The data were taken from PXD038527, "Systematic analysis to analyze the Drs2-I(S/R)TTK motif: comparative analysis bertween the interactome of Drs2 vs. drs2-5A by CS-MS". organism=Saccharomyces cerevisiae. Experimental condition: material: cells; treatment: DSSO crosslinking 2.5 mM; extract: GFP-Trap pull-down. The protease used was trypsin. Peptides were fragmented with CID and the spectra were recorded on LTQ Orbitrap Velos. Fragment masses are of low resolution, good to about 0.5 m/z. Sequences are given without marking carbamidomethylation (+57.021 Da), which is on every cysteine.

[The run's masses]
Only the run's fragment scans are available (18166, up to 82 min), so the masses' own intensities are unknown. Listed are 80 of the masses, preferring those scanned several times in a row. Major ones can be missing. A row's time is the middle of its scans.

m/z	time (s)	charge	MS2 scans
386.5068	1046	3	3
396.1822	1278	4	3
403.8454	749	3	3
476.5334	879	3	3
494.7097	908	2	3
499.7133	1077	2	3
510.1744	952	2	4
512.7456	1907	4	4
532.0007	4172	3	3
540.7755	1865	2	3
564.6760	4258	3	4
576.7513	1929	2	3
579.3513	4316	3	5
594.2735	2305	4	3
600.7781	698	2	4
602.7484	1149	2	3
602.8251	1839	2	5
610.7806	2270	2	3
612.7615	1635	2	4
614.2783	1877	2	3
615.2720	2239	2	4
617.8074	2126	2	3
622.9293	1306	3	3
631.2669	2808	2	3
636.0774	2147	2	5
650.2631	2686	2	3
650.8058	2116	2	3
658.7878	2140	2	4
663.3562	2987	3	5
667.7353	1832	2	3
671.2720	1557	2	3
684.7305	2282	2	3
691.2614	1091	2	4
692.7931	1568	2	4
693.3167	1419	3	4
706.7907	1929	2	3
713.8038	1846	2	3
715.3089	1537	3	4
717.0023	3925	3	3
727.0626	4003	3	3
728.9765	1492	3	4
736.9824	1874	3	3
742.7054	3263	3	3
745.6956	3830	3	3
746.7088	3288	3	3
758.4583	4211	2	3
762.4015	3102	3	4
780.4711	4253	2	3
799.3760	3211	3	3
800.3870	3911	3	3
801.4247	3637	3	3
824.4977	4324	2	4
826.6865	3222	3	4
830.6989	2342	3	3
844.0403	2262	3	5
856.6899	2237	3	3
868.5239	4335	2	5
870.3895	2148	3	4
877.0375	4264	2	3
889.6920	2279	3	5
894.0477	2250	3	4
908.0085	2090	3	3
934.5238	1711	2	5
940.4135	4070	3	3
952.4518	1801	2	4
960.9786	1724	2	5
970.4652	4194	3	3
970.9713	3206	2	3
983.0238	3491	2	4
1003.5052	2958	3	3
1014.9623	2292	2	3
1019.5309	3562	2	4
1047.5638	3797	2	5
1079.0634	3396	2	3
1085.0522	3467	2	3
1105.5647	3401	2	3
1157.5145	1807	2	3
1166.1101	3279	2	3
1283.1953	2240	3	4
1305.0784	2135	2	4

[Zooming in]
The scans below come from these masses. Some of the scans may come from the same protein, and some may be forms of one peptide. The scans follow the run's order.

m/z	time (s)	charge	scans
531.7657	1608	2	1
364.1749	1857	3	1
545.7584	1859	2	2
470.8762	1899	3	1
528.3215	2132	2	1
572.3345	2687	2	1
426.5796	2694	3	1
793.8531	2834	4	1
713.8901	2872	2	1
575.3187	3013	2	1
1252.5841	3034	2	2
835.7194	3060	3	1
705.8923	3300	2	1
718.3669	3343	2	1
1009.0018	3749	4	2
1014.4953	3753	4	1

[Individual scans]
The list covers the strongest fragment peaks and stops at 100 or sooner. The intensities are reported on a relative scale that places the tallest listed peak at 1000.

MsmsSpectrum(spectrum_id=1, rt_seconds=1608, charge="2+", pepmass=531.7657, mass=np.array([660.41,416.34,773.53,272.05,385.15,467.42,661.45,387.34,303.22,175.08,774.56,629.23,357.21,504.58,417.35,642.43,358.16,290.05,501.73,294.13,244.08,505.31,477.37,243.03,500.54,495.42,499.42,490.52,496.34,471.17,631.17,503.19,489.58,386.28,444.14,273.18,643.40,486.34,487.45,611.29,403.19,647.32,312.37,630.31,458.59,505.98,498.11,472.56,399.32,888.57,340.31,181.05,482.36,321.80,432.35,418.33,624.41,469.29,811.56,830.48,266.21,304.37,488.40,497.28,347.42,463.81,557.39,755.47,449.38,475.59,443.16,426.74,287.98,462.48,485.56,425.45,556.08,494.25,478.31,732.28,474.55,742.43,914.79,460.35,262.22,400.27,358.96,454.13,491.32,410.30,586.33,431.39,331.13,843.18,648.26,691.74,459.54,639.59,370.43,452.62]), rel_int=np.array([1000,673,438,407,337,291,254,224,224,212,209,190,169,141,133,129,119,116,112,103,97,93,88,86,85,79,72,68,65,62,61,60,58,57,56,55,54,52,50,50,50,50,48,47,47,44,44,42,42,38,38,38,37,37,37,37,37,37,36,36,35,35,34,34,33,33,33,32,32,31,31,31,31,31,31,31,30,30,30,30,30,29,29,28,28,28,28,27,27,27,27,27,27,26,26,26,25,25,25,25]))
Interpreted peaks: 660.41 = y5; 416.34 = y3; 773.53 = y6; 272.05 = b2-18; 385.15 = b3-18; 467.42 = y7(2+); 661.45 = y5 isotope; 387.34 = y6(2+); 303.22 = y2; 175.08 = y1; 774.56 = y6 isotope; 629.23 = b5-18; 417.35 = y3 isotope; 642.43 = y5-18; 290.05 = b2; 386.28 = b3-18 isotope; 403.19 = b3; 647.32 = b5; 630.31 = b5-18 isotope; 399.32 = y3-17; 755.47 = y6-18; 648.26 = b5 isotope
Suggested sequence: ECIEDIKR
Match probability: 99%
Source protein: Phospholipid-transporting ATPase DRS2 (DRS2, P39524)

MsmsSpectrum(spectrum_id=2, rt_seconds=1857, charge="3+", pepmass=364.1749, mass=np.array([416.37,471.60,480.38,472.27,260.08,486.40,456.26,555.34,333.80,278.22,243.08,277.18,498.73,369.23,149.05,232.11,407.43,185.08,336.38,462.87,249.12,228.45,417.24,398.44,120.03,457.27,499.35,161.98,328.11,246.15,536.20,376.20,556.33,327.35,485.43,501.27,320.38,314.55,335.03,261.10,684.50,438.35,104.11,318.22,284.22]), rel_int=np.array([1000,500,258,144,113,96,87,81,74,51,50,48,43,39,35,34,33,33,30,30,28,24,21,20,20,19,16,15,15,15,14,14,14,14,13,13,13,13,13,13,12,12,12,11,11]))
Interpreted peaks: 416.37 = y7(2+); 480.38 = y8(2+); 260.08 = b2; 456.26 = y4; 555.34 = y5; 333.80 = y6-18(2+); 278.22 = y5(2+); 243.08 = b2-17; 369.23 = y3; 185.08 = y3(2+); 120.03 = imm(F); 457.27 = y4 isotope; 536.20 = b4; 556.33 = y5 isotope
Suggested sequence: MQFEVSHGR
Match probability: 99%
Source protein: Rho-GTPase-activating protein RGD2 (RGD2, P43556)

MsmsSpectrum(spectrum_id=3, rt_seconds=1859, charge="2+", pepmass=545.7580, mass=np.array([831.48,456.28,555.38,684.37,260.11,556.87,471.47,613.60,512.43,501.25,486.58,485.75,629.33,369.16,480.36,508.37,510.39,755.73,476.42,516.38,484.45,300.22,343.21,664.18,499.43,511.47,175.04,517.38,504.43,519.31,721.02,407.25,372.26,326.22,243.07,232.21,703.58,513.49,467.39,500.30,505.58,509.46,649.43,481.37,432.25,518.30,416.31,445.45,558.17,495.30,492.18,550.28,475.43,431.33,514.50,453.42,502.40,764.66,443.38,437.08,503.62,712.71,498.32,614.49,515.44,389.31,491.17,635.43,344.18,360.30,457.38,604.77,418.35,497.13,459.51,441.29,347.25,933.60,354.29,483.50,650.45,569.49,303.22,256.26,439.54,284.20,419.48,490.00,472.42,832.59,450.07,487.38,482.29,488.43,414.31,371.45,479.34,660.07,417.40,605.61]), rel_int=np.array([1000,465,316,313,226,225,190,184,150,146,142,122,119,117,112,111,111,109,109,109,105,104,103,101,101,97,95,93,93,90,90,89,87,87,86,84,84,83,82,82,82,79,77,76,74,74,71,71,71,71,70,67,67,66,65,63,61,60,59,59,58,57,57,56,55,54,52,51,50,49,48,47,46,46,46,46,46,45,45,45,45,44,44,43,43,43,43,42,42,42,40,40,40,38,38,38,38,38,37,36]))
The same neutral mass as scan 2, in a different charge state and at about the same time. Recurring here: scan 2's b2, y3, y4, y5 and y8(2+).
Interpreted peaks: 831.48 = y7; 456.28 = y4; 555.38 = y5; 684.37 = y6; 260.11 = b2; 369.16 = y3; 480.36 = y8(2+); 175.04 = y1; 519.31 = b4-17; 407.25 = b3; 243.07 = b2-17; 232.21 = y2; 635.43 = b5; 457.38 = y4 isotope; 832.59 = y7 isotope
Suggested sequence: MQFEVSHGR
Match probability: 99%
Source protein: Rho-GTPase-activating protein RGD2 (RGD2, P43556)

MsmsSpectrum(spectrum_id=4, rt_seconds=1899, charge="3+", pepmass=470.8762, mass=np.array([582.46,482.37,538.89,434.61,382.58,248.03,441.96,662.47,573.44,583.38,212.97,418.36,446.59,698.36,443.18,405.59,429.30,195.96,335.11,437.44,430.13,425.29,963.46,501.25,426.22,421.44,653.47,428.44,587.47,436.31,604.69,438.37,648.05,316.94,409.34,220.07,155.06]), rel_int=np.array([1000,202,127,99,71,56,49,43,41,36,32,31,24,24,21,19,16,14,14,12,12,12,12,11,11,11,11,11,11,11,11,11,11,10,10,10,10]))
Interpreted peaks: 582.46 = y10(2+); 482.37 = y8(2+); 538.89 = y9(2+); 248.03 = b2; 441.96 = y11(3+); 662.47 = y11(2+); 573.44 = y10-18(2+); 418.36 = y6(2+); 446.59 = y7(2+); 698.36 = y5
Suggested sequence: SCSIAGHCYIDK
Match probability: 99%
Source protein: Phospholipid-transporting ATPase DRS2 (DRS2, P39524)

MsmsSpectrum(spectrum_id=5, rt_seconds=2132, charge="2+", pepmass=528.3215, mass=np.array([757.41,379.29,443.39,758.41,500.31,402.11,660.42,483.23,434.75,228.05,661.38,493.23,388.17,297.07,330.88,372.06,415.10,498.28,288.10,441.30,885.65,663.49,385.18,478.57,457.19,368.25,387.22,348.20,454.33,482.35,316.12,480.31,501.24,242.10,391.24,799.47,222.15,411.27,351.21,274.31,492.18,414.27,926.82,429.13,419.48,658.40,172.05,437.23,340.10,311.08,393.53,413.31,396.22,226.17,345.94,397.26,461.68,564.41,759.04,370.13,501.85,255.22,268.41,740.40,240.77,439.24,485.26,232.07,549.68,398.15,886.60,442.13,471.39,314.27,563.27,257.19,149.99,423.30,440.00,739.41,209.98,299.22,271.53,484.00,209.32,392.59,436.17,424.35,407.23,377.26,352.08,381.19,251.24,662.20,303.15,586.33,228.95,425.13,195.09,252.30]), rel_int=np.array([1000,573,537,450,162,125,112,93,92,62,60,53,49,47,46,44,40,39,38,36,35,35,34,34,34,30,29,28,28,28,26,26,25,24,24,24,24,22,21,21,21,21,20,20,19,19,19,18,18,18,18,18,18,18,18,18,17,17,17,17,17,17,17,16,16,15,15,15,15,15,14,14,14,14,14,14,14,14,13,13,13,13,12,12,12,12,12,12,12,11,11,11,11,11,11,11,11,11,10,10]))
Interpreted peaks: 757.41 = y7; 379.29 = y7(2+) or b4-17; 443.39 = y8(2+); 758.41 = y7 isotope; 660.42 = y6; 661.38 = y6 isotope; 330.88 = y6(2+); 885.65 = y8; 663.49 = b7; 368.25 = a4; 886.60 = y8 isotope
Suggested sequence: AVKPPGLFAR
Match probability: 95%
Source protein: Phospholipid-transporting ATPase DRS2 (DRS2, P39524)

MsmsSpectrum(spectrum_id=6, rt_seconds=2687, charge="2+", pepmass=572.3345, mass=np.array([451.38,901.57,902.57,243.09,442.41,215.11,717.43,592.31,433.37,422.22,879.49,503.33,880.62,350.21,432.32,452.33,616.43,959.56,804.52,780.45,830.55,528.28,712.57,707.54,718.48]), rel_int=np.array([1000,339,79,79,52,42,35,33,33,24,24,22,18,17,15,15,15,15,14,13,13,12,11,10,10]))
Interpreted peaks: 451.38 = y9(2+); 901.57 = y9; 902.57 = y9 isotope; 243.09 = b2; 442.41 = y9-18(2+); 215.11 = a2; 717.43 = y7; 503.33 = y5; 432.32 = y4; 528.28 = b5; 718.48 = y7 isotope
Suggested sequence: LEPSTIASVVK
Match probability: 99%
Source protein: Rho-GTPase-activating protein RGD2 (RGD2, P43556)

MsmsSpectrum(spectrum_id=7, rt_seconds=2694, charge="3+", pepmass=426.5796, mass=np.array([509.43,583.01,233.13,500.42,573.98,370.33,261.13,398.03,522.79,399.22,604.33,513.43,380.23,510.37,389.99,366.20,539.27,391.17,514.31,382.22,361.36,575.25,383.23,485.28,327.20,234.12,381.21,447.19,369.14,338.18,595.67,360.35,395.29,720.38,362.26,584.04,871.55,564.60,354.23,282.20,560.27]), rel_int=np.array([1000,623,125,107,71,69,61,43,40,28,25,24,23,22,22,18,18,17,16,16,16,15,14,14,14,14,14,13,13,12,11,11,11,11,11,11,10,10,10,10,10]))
Interpreted peaks: 509.43 = y8(2+); 583.01 = y9(2+); 233.13 = a2; 500.42 = y8-18(2+); 573.98 = y9-18(2+); 370.33 = y6(2+); 261.13 = b2; 513.43 = y4
Suggested sequence: IFYDLLTHKK
Match probability: 90%
Source protein: Rho-GTPase-activating protein RGD2 (RGD2, P43556)

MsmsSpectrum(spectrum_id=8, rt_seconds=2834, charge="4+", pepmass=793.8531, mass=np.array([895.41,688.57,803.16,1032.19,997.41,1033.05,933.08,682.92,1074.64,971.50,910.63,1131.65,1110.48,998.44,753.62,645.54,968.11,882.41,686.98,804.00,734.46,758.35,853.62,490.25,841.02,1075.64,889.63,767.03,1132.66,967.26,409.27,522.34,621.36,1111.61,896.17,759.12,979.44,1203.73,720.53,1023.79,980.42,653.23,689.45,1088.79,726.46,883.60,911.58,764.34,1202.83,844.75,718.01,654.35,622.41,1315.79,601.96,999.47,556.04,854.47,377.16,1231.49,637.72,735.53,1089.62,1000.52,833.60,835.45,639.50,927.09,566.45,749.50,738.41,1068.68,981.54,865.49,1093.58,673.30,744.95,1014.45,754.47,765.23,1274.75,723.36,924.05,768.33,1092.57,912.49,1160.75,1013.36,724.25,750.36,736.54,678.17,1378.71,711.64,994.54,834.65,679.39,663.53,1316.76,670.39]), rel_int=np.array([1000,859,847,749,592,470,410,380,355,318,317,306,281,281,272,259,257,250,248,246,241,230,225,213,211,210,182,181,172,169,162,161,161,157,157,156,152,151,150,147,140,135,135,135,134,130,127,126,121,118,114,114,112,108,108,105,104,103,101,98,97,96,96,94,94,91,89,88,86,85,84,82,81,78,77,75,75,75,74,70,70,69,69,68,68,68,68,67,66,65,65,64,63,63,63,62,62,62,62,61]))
Interpreted peaks: 895.41 = b23(3+); 688.57 = b18(3+); 803.16 = b14(2+); 1032.19 = b18(2+); 997.41 = y8; 933.08 = b24(3+); 971.50 = b25(3+); 910.63 = b16(2+); 1110.48 = y9; 998.44 = y8 isotope; 753.62 = b13(2+); 882.41 = y7; 734.46 = y12(2+); 853.62 = b15(2+); 490.25 = y4; 1111.61 = y9 isotope; 979.44 = y8-18; 1203.73 = b21(2+); 653.23 = y5; 1088.79 = b19(2+); 883.60 = y7 isotope; 718.01 = b12(2+); 377.16 = y3; 927.09 = y16(2+); 865.49 = y7-17; 1093.58 = y9-17; 1092.57 = y9-18
Suggested sequence: KGPESFEMNHYNAVTNNELDDNYLDSR
Match probability: 99%
Source protein: Phospholipid-transporting ATPase DRS2 (DRS2, P39524)

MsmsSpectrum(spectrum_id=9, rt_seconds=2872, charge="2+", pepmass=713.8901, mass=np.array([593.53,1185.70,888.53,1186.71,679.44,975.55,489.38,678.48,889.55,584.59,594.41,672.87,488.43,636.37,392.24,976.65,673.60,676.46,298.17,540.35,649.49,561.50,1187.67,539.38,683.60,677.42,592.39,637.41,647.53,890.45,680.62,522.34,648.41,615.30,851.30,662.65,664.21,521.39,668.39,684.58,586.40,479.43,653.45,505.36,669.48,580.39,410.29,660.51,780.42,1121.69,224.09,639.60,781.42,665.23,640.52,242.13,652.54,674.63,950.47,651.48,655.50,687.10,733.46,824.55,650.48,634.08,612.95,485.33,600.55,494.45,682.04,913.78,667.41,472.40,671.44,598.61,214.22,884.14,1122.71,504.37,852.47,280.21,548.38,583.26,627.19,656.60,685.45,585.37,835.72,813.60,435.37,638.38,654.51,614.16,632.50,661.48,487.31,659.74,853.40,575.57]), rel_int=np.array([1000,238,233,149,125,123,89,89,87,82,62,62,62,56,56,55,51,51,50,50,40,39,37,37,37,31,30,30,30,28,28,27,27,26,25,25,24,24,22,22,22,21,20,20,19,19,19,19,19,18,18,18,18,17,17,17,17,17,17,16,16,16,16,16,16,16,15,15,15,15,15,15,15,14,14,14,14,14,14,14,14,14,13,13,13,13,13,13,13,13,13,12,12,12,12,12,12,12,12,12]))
Interpreted peaks: 593.53 = y10(2+); 1185.70 = y10; 888.53 = y7; 1186.71 = y10 isotope; 975.55 = y8; 889.55 = y7 isotope; 584.59 = y10-18(2+); 488.43 = y8(2+); 636.37 = b6; 976.65 = y8 isotope; 676.46 = y5; 539.38 = b5; 637.41 = b6 isotope; 522.34 = b5-17; 521.39 = b5-18
Suggested sequence: QIPLSPDQM(+15.99)ILR
Match probability: 99%
Source protein: Phospholipid-transporting ATPase DRS2 (DRS2, P39524)

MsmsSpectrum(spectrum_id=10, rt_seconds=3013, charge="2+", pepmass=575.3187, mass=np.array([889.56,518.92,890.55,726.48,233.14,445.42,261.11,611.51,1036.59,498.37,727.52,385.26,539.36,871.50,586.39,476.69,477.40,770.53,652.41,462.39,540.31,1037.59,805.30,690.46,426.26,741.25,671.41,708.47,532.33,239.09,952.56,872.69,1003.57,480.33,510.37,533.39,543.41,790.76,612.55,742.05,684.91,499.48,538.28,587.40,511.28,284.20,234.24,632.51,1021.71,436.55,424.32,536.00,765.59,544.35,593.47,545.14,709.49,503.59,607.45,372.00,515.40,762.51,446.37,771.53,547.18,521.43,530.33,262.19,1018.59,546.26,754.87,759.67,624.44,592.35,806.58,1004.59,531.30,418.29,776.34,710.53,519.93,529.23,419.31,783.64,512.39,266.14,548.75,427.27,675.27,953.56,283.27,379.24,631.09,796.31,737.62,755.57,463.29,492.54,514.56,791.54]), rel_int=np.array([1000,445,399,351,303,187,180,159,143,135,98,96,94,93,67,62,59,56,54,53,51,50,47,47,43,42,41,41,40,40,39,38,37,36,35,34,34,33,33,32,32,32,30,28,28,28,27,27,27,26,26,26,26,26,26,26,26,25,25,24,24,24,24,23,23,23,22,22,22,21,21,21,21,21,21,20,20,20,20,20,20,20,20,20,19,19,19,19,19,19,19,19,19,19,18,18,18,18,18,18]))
Against scan 7, the neutral mass is about 128.09 Da lighter. Shared peaks include scan 7's b2. Shifted by that mass, divided by the ion's charge: scan 7's y4 to 385.26 (y3 here), y8(2+) to 445.42 (y7(2+) here), y9(2+) to 518.92 (y8(2+) here).
Interpreted peaks: 889.56 = y7; 518.92 = y8(2+); 890.55 = y7 isotope; 726.48 = y6; 233.14 = a2; 445.42 = y7(2+); 261.11 = b2; 611.51 = y5; 1036.59 = y8; 498.37 = y4; 727.52 = y6 isotope; 385.26 = y3; 539.36 = b4; 871.50 = y7-18; 652.41 = b5; 1037.59 = y8 isotope; 708.47 = y6-18; 872.69 = y7-18 isotope; 1003.57 = b8; 480.33 = y4-18; 612.55 = y5 isotope; 499.48 = y4 isotope; 284.20 = y2; 424.32 = b3; 593.47 = y5-18; 1018.59 = y8-18; 1004.59 = b8 isotope
Suggested sequence: IFYDLLTHK
Match probability: 99%
Source protein: Rho-GTPase-activating protein RGD2 (RGD2, P43556)

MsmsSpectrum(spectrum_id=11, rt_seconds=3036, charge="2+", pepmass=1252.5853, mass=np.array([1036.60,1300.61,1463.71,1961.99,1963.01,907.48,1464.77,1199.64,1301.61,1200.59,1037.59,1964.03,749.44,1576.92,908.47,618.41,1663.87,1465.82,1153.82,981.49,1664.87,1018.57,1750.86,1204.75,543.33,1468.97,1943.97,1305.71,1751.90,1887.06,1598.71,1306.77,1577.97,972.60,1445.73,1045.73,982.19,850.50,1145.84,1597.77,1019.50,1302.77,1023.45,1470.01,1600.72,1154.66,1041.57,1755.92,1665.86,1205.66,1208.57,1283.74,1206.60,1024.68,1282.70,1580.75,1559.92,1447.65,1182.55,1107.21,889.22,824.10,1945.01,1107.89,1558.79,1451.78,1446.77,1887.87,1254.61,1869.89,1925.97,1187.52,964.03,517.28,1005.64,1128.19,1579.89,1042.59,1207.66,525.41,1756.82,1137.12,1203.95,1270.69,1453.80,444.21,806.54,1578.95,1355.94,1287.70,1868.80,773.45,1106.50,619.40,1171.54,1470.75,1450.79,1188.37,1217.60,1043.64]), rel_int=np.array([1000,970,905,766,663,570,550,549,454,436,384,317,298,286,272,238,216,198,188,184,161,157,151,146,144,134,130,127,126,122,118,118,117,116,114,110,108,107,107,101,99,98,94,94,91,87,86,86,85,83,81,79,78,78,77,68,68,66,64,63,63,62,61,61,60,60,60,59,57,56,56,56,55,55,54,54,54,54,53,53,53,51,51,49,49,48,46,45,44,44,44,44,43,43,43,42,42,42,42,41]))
Interpreted peaks: 1036.60 = y9; 1300.61 = y11; 1463.71 = y12; 1961.99 = y17; 1963.01 = y17 isotope; 907.48 = y8; 1464.77 = y12 isotope; 1199.64 = y10; 1301.61 = y11 isotope; 1200.59 = y10 isotope; 1037.59 = y9 isotope; 749.44 = y6; 1576.92 = y13; 908.47 = y8 isotope; 618.41 = y5; 1663.87 = y14; 1153.82 = y20(2+); 981.49 = y17(2+); 1664.87 = y14 isotope; 1018.57 = y9-18; 1750.86 = y15; 1204.75 = b11; 543.33 = b5; 1943.97 = y17-18; 1305.71 = b12; 1751.90 = y15 isotope; 1887.06 = b17; 1598.71 = b14 isotope; 1306.77 = b12 isotope; 1577.97 = y13 isotope; 972.60 = y17-18(2+); 1445.73 = y12-18; 1045.73 = y18(2+); 850.50 = y7; 1597.77 = b14; 1023.45 = b10-18; 1041.57 = b10; 1755.92 = b16; 1205.66 = b11 isotope; 1283.74 = y11-17; 1282.70 = y11-18; 1580.75 = b14-17; 1182.55 = y10-17; 1558.79 = y13-18; 1451.78 = b13-17; 1887.87 = b17 isotope; 1869.89 = b17-17; 517.28 = y4; 1579.89 = b14-18; 1042.59 = b10 isotope; 525.41 = b5-18; 1756.82 = b16 isotope; 1287.70 = b12-18; 619.40 = y5 isotope; 1450.79 = b13-18
Suggested sequence: VVSEQPNSSLYTYEGTMTLNDR
Match probability: 99%
Source protein: Phospholipid-transporting ATPase DRS2 (DRS2, P39524)

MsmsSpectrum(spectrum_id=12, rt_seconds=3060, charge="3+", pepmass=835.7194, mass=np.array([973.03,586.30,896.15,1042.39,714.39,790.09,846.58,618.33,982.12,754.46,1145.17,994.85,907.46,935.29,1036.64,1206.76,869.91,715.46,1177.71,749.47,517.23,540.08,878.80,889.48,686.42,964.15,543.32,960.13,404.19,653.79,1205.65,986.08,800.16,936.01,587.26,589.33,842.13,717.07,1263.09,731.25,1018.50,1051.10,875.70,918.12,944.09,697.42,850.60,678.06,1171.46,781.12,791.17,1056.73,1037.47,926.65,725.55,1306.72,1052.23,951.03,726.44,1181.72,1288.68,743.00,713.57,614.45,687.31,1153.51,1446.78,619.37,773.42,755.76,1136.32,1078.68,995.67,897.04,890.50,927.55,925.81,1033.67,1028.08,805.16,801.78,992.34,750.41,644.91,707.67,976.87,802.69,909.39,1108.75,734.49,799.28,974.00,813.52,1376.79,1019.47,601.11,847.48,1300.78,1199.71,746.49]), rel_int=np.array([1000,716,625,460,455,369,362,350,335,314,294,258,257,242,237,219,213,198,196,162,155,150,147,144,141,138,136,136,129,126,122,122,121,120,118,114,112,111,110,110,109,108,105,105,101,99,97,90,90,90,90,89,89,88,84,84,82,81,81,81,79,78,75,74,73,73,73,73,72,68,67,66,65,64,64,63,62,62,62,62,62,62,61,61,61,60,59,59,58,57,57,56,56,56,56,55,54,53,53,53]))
Against scan 11, this peptide measures about 0.98 Da heavier. Shared peaks include scan 11's y4, y5, y6, y7, y8, y9, y10 and y11.
Interpreted peaks: 973.03 = y17-18(2+); 1042.39 = b10; 618.33 = y5; 982.12 = y17(2+); 994.85 = b18(2+); 907.46 = y8; 1036.64 = y9; 869.91 = b16-18(2+); 749.47 = y6; 517.23 = y4; 878.80 = b16(2+); 889.48 = y8-18; 543.32 = b5; 404.19 = y3; 653.79 = b12(2+); 1205.65 = b11; 986.08 = b18-18(2+); 800.16 = b14(2+); 1018.50 = y9-18; 850.60 = y7; 1037.47 = y9 isotope; 1306.72 = b12; 1288.68 = b12-18; 619.37 = y5 isotope; 750.41 = y6 isotope; 644.91 = b12-18(2+); 1108.75 = b20(2+); 1300.78 = y11; 1199.71 = y10
Suggested sequence: VVSEQPN(+0.98)SSLYTYEGTMTLNDR
Match probability: 90%
Source protein: Phospholipid-transporting ATPase DRS2 (DRS2, P39524)

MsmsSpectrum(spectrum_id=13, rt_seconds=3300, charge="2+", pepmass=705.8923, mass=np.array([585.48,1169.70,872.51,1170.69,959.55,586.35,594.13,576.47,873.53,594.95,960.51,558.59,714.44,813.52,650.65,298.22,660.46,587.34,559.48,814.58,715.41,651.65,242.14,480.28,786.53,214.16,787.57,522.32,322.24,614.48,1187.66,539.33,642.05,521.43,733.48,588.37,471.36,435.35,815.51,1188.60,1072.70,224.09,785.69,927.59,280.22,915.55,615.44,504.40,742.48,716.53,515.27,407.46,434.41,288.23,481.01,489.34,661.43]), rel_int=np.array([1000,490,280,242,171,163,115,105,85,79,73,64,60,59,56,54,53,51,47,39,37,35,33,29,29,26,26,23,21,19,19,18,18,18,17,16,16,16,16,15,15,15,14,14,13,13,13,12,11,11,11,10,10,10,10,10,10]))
Compared with scan 9, this peptide measures about 16.00 Da lighter. Moved by the same mass, divided by the ion's charge: that scan's y5 to 660.46, y7 to 872.51, y8 to 959.55, y8(2+) to 480.28, y10 to 1169.70.
Interpreted peaks: 585.48 = y10(2+); 1169.70 = y10; 872.51 = y7; 1170.69 = y10 isotope; 959.55 = y8; 576.47 = y10-18(2+); 873.53 = y7 isotope; 960.51 = y8 isotope; 660.46 = y5; 242.14 = b2; 480.28 = y8(2+); 214.16 = a2; 522.32 = b5-17; 322.24 = b3-17; 288.23 = y2; 661.43 = y5 isotope
Suggested sequence: QIPLSPDQMILR
Match probability: 99%
Source protein: Phospholipid-transporting ATPase DRS2 (DRS2, P39524)

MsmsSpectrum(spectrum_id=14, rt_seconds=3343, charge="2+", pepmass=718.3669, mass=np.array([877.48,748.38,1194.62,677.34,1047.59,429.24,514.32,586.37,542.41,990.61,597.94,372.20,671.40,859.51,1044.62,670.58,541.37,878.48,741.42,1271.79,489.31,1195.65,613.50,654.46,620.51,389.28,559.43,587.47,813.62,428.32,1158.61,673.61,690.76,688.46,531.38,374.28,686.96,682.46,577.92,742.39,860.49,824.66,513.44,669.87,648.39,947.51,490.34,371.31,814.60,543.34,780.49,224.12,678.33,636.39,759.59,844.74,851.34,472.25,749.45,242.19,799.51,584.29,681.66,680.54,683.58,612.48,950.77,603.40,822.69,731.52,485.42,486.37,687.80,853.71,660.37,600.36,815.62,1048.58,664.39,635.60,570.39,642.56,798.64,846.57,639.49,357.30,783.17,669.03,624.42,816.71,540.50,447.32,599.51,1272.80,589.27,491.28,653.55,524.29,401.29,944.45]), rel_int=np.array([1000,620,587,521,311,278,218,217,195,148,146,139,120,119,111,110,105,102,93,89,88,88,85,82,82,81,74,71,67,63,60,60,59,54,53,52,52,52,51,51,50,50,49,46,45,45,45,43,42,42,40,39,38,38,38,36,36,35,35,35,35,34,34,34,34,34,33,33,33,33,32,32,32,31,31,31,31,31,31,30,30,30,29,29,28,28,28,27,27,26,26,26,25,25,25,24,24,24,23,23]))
Interpreted peaks: 877.48 = y8; 748.38 = y7; 1194.62 = y11; 677.34 = y6; 1047.59 = y10; 429.24 = b4-17; 542.41 = b5-17; 990.61 = y9; 597.94 = y11(2+); 372.20 = b3-17; 671.40 = b6-17; 859.51 = y8-18; 1044.62 = b10-18; 541.37 = b5-18; 878.48 = y8 isotope; 741.42 = b7-18; 1271.79 = b12-18; 489.31 = y4; 1195.65 = y11 isotope; 654.46 = y12(2+); 620.51 = y5; 389.28 = b3; 559.43 = b5; 428.32 = b4-18; 1158.61 = b11-18; 688.46 = b6; 531.38 = a5; 374.28 = y3; 947.51 = b9; 371.31 = b3-18; 543.34 = b5-17 isotope; 224.12 = b2-18; 678.33 = y6 isotope; 759.59 = b7; 472.25 = y4-17; 749.45 = y7 isotope; 242.19 = b2; 799.51 = b8-17; 1048.58 = y10 isotope; 357.30 = y3-17; 1272.80 = b12-18 isotope
Suggested sequence: QLFGIEAGMDNLK
Match probability: 99%
Source protein: Rho-GTPase-activating protein RGD2 (RGD2, P43556)

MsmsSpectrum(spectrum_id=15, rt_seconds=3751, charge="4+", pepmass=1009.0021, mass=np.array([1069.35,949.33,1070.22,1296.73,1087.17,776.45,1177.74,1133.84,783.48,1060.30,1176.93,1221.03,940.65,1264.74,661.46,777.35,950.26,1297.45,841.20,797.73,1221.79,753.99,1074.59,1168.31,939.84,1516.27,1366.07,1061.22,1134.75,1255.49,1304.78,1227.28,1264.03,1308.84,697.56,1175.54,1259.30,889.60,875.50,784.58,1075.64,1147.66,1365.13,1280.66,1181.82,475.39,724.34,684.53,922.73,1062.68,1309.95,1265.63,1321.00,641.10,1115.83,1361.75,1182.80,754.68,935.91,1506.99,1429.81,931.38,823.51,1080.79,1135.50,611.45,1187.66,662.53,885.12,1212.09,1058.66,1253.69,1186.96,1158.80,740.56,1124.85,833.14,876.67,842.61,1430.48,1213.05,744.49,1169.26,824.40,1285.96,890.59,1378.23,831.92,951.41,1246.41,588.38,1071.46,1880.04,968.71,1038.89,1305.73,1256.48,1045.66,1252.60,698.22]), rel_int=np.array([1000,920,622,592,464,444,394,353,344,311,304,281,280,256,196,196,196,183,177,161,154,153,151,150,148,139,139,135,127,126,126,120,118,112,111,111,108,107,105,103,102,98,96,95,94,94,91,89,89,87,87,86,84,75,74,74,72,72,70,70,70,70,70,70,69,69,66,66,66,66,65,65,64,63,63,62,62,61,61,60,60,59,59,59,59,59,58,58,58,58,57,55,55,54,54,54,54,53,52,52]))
Interpreted peaks: 1069.35 = y19(2+); 949.33 = b18(2+); 776.45 = y7; 1133.84 = y20(2+); 783.48 = b7; 1060.30 = y19-18(2+); 1176.93 = y21(2+); 1221.03 = y22(2+); 661.46 = y6; 777.35 = y7 isotope; 841.20 = b16(2+); 797.73 = b15(2+); 753.99 = b14(2+); 1074.59 = y10; 1168.31 = y21-18(2+); 1304.78 = y12; 1227.28 = b23(2+); 1264.03 = y23(2+); 1308.84 = b24(2+); 697.56 = b13(2+); 1175.54 = y11; 889.60 = y8; 784.58 = b7 isotope; 1075.64 = y10 isotope; 1365.13 = b25(2+); 1280.66 = b12; 475.39 = y4; 1321.00 = y24(2+); 641.10 = b12(2+); 1506.99 = b14; 1429.81 = b26(2+); 662.53 = y6 isotope; 890.59 = y8 isotope; 588.38 = y11(2+); 1880.04 = b18-17; 1305.73 = y12 isotope
Suggested sequence: VKSEEPIPADTIILSSSEPEGLCYIETANLDGETNLK
Match probability: 99%
Source protein: Phospholipid-transporting ATPase DRS2 (DRS2, P39524)

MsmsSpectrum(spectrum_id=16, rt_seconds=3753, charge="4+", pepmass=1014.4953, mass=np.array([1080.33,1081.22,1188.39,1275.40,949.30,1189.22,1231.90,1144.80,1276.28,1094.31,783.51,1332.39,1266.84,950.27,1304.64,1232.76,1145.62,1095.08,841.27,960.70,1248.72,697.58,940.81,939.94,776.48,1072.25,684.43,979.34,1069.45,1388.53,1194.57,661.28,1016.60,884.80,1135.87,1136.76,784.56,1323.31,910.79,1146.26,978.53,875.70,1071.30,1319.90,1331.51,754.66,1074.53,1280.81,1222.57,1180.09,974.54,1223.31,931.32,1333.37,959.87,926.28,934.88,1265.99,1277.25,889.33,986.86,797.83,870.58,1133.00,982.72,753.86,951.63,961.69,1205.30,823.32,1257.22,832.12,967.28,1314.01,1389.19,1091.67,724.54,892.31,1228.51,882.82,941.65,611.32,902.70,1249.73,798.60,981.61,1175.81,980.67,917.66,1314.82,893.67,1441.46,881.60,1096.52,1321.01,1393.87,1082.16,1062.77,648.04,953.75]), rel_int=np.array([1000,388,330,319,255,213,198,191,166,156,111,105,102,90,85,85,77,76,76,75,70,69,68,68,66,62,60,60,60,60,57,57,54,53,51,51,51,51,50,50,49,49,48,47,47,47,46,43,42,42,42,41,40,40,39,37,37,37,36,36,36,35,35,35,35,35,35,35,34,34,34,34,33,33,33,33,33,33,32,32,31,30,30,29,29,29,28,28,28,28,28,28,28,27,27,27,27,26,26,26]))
Interpreted peaks: 1080.33 = y19(2+); 1188.39 = y21(2+); 1275.40 = y23(2+); 949.30 = b18(2+); 1231.90 = y22(2+); 1144.80 = y20(2+); 783.51 = b7; 1304.64 = y12; 776.48 = y7; 784.56 = b7 isotope; 1074.53 = y10; 1280.81 = b12; 951.63 = b9; 1393.87 = b13
Suggested sequence: VKSEEPIPADTIILSSSEPEGLCYIETANLDGETNLK and a sodium ion in place of a proton (+21.982 Da), position not fixed by the fragments
Match probability: 40%
Source protein: Phospholipid-transporting ATPase DRS2 (DRS2, P39524), if the peptide is right

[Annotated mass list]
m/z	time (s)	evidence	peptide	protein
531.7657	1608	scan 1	ECIEDIKR	DRS2
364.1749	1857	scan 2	MQFEVSHGR	RGD2
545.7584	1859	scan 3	MQFEVSHGR	RGD2
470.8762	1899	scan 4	SCSIAGHCYIDK	DRS2
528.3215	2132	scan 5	AVKPPGLFAR	DRS2
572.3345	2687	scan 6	LEPSTIASVVK	RGD2
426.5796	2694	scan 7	IFYDLLTHKK	RGD2
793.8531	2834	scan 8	KGPESFEMNHYNAVTNNELDDNYLDSR	DRS2
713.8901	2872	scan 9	QIPLSPDQM(+15.99)ILR	DRS2
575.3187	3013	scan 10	IFYDLLTHK	RGD2
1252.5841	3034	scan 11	VVSEQPNSSLYTYEGTMTLNDR	DRS2
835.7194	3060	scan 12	VVSEQPN(+0.98)SSLYTYEGTMTLNDR	DRS2
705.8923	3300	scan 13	QIPLSPDQMILR	DRS2
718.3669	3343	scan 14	QLFGIEAGMDNLK	RGD2
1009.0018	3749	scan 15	VKSEEPIPADTIILSSSEPEGLCYIETANLDGETNLK	DRS2
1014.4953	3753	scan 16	VKSEEPIPADTIILSSSEPEGLCYIETANLDGETNLK, carrying a sodium ion in place of a proton (+21.982 Da) at an undetermined site (only a guess)	DRS2, if the peptide is right

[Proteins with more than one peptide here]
- Scans 1, 4, 5, 8, 9, 11, 12, 13 and 15: 7 peptides of Phospholipid-transporting ATPase DRS2 (DRS2, P39524). These scans cover residues 105-114, 129-155, 265-272, 310-346, 370-403 and 574-585 of its 1355 residues. Scan 16 may belong here too.
- Scans 2, 3, 6, 7, 10 and 14: 5 peptides of Rho-GTPase-activating protein RGD2 (RGD2, P43556). These scans cover residues 42-63, 552-562 and 692-701 of its 714 residues.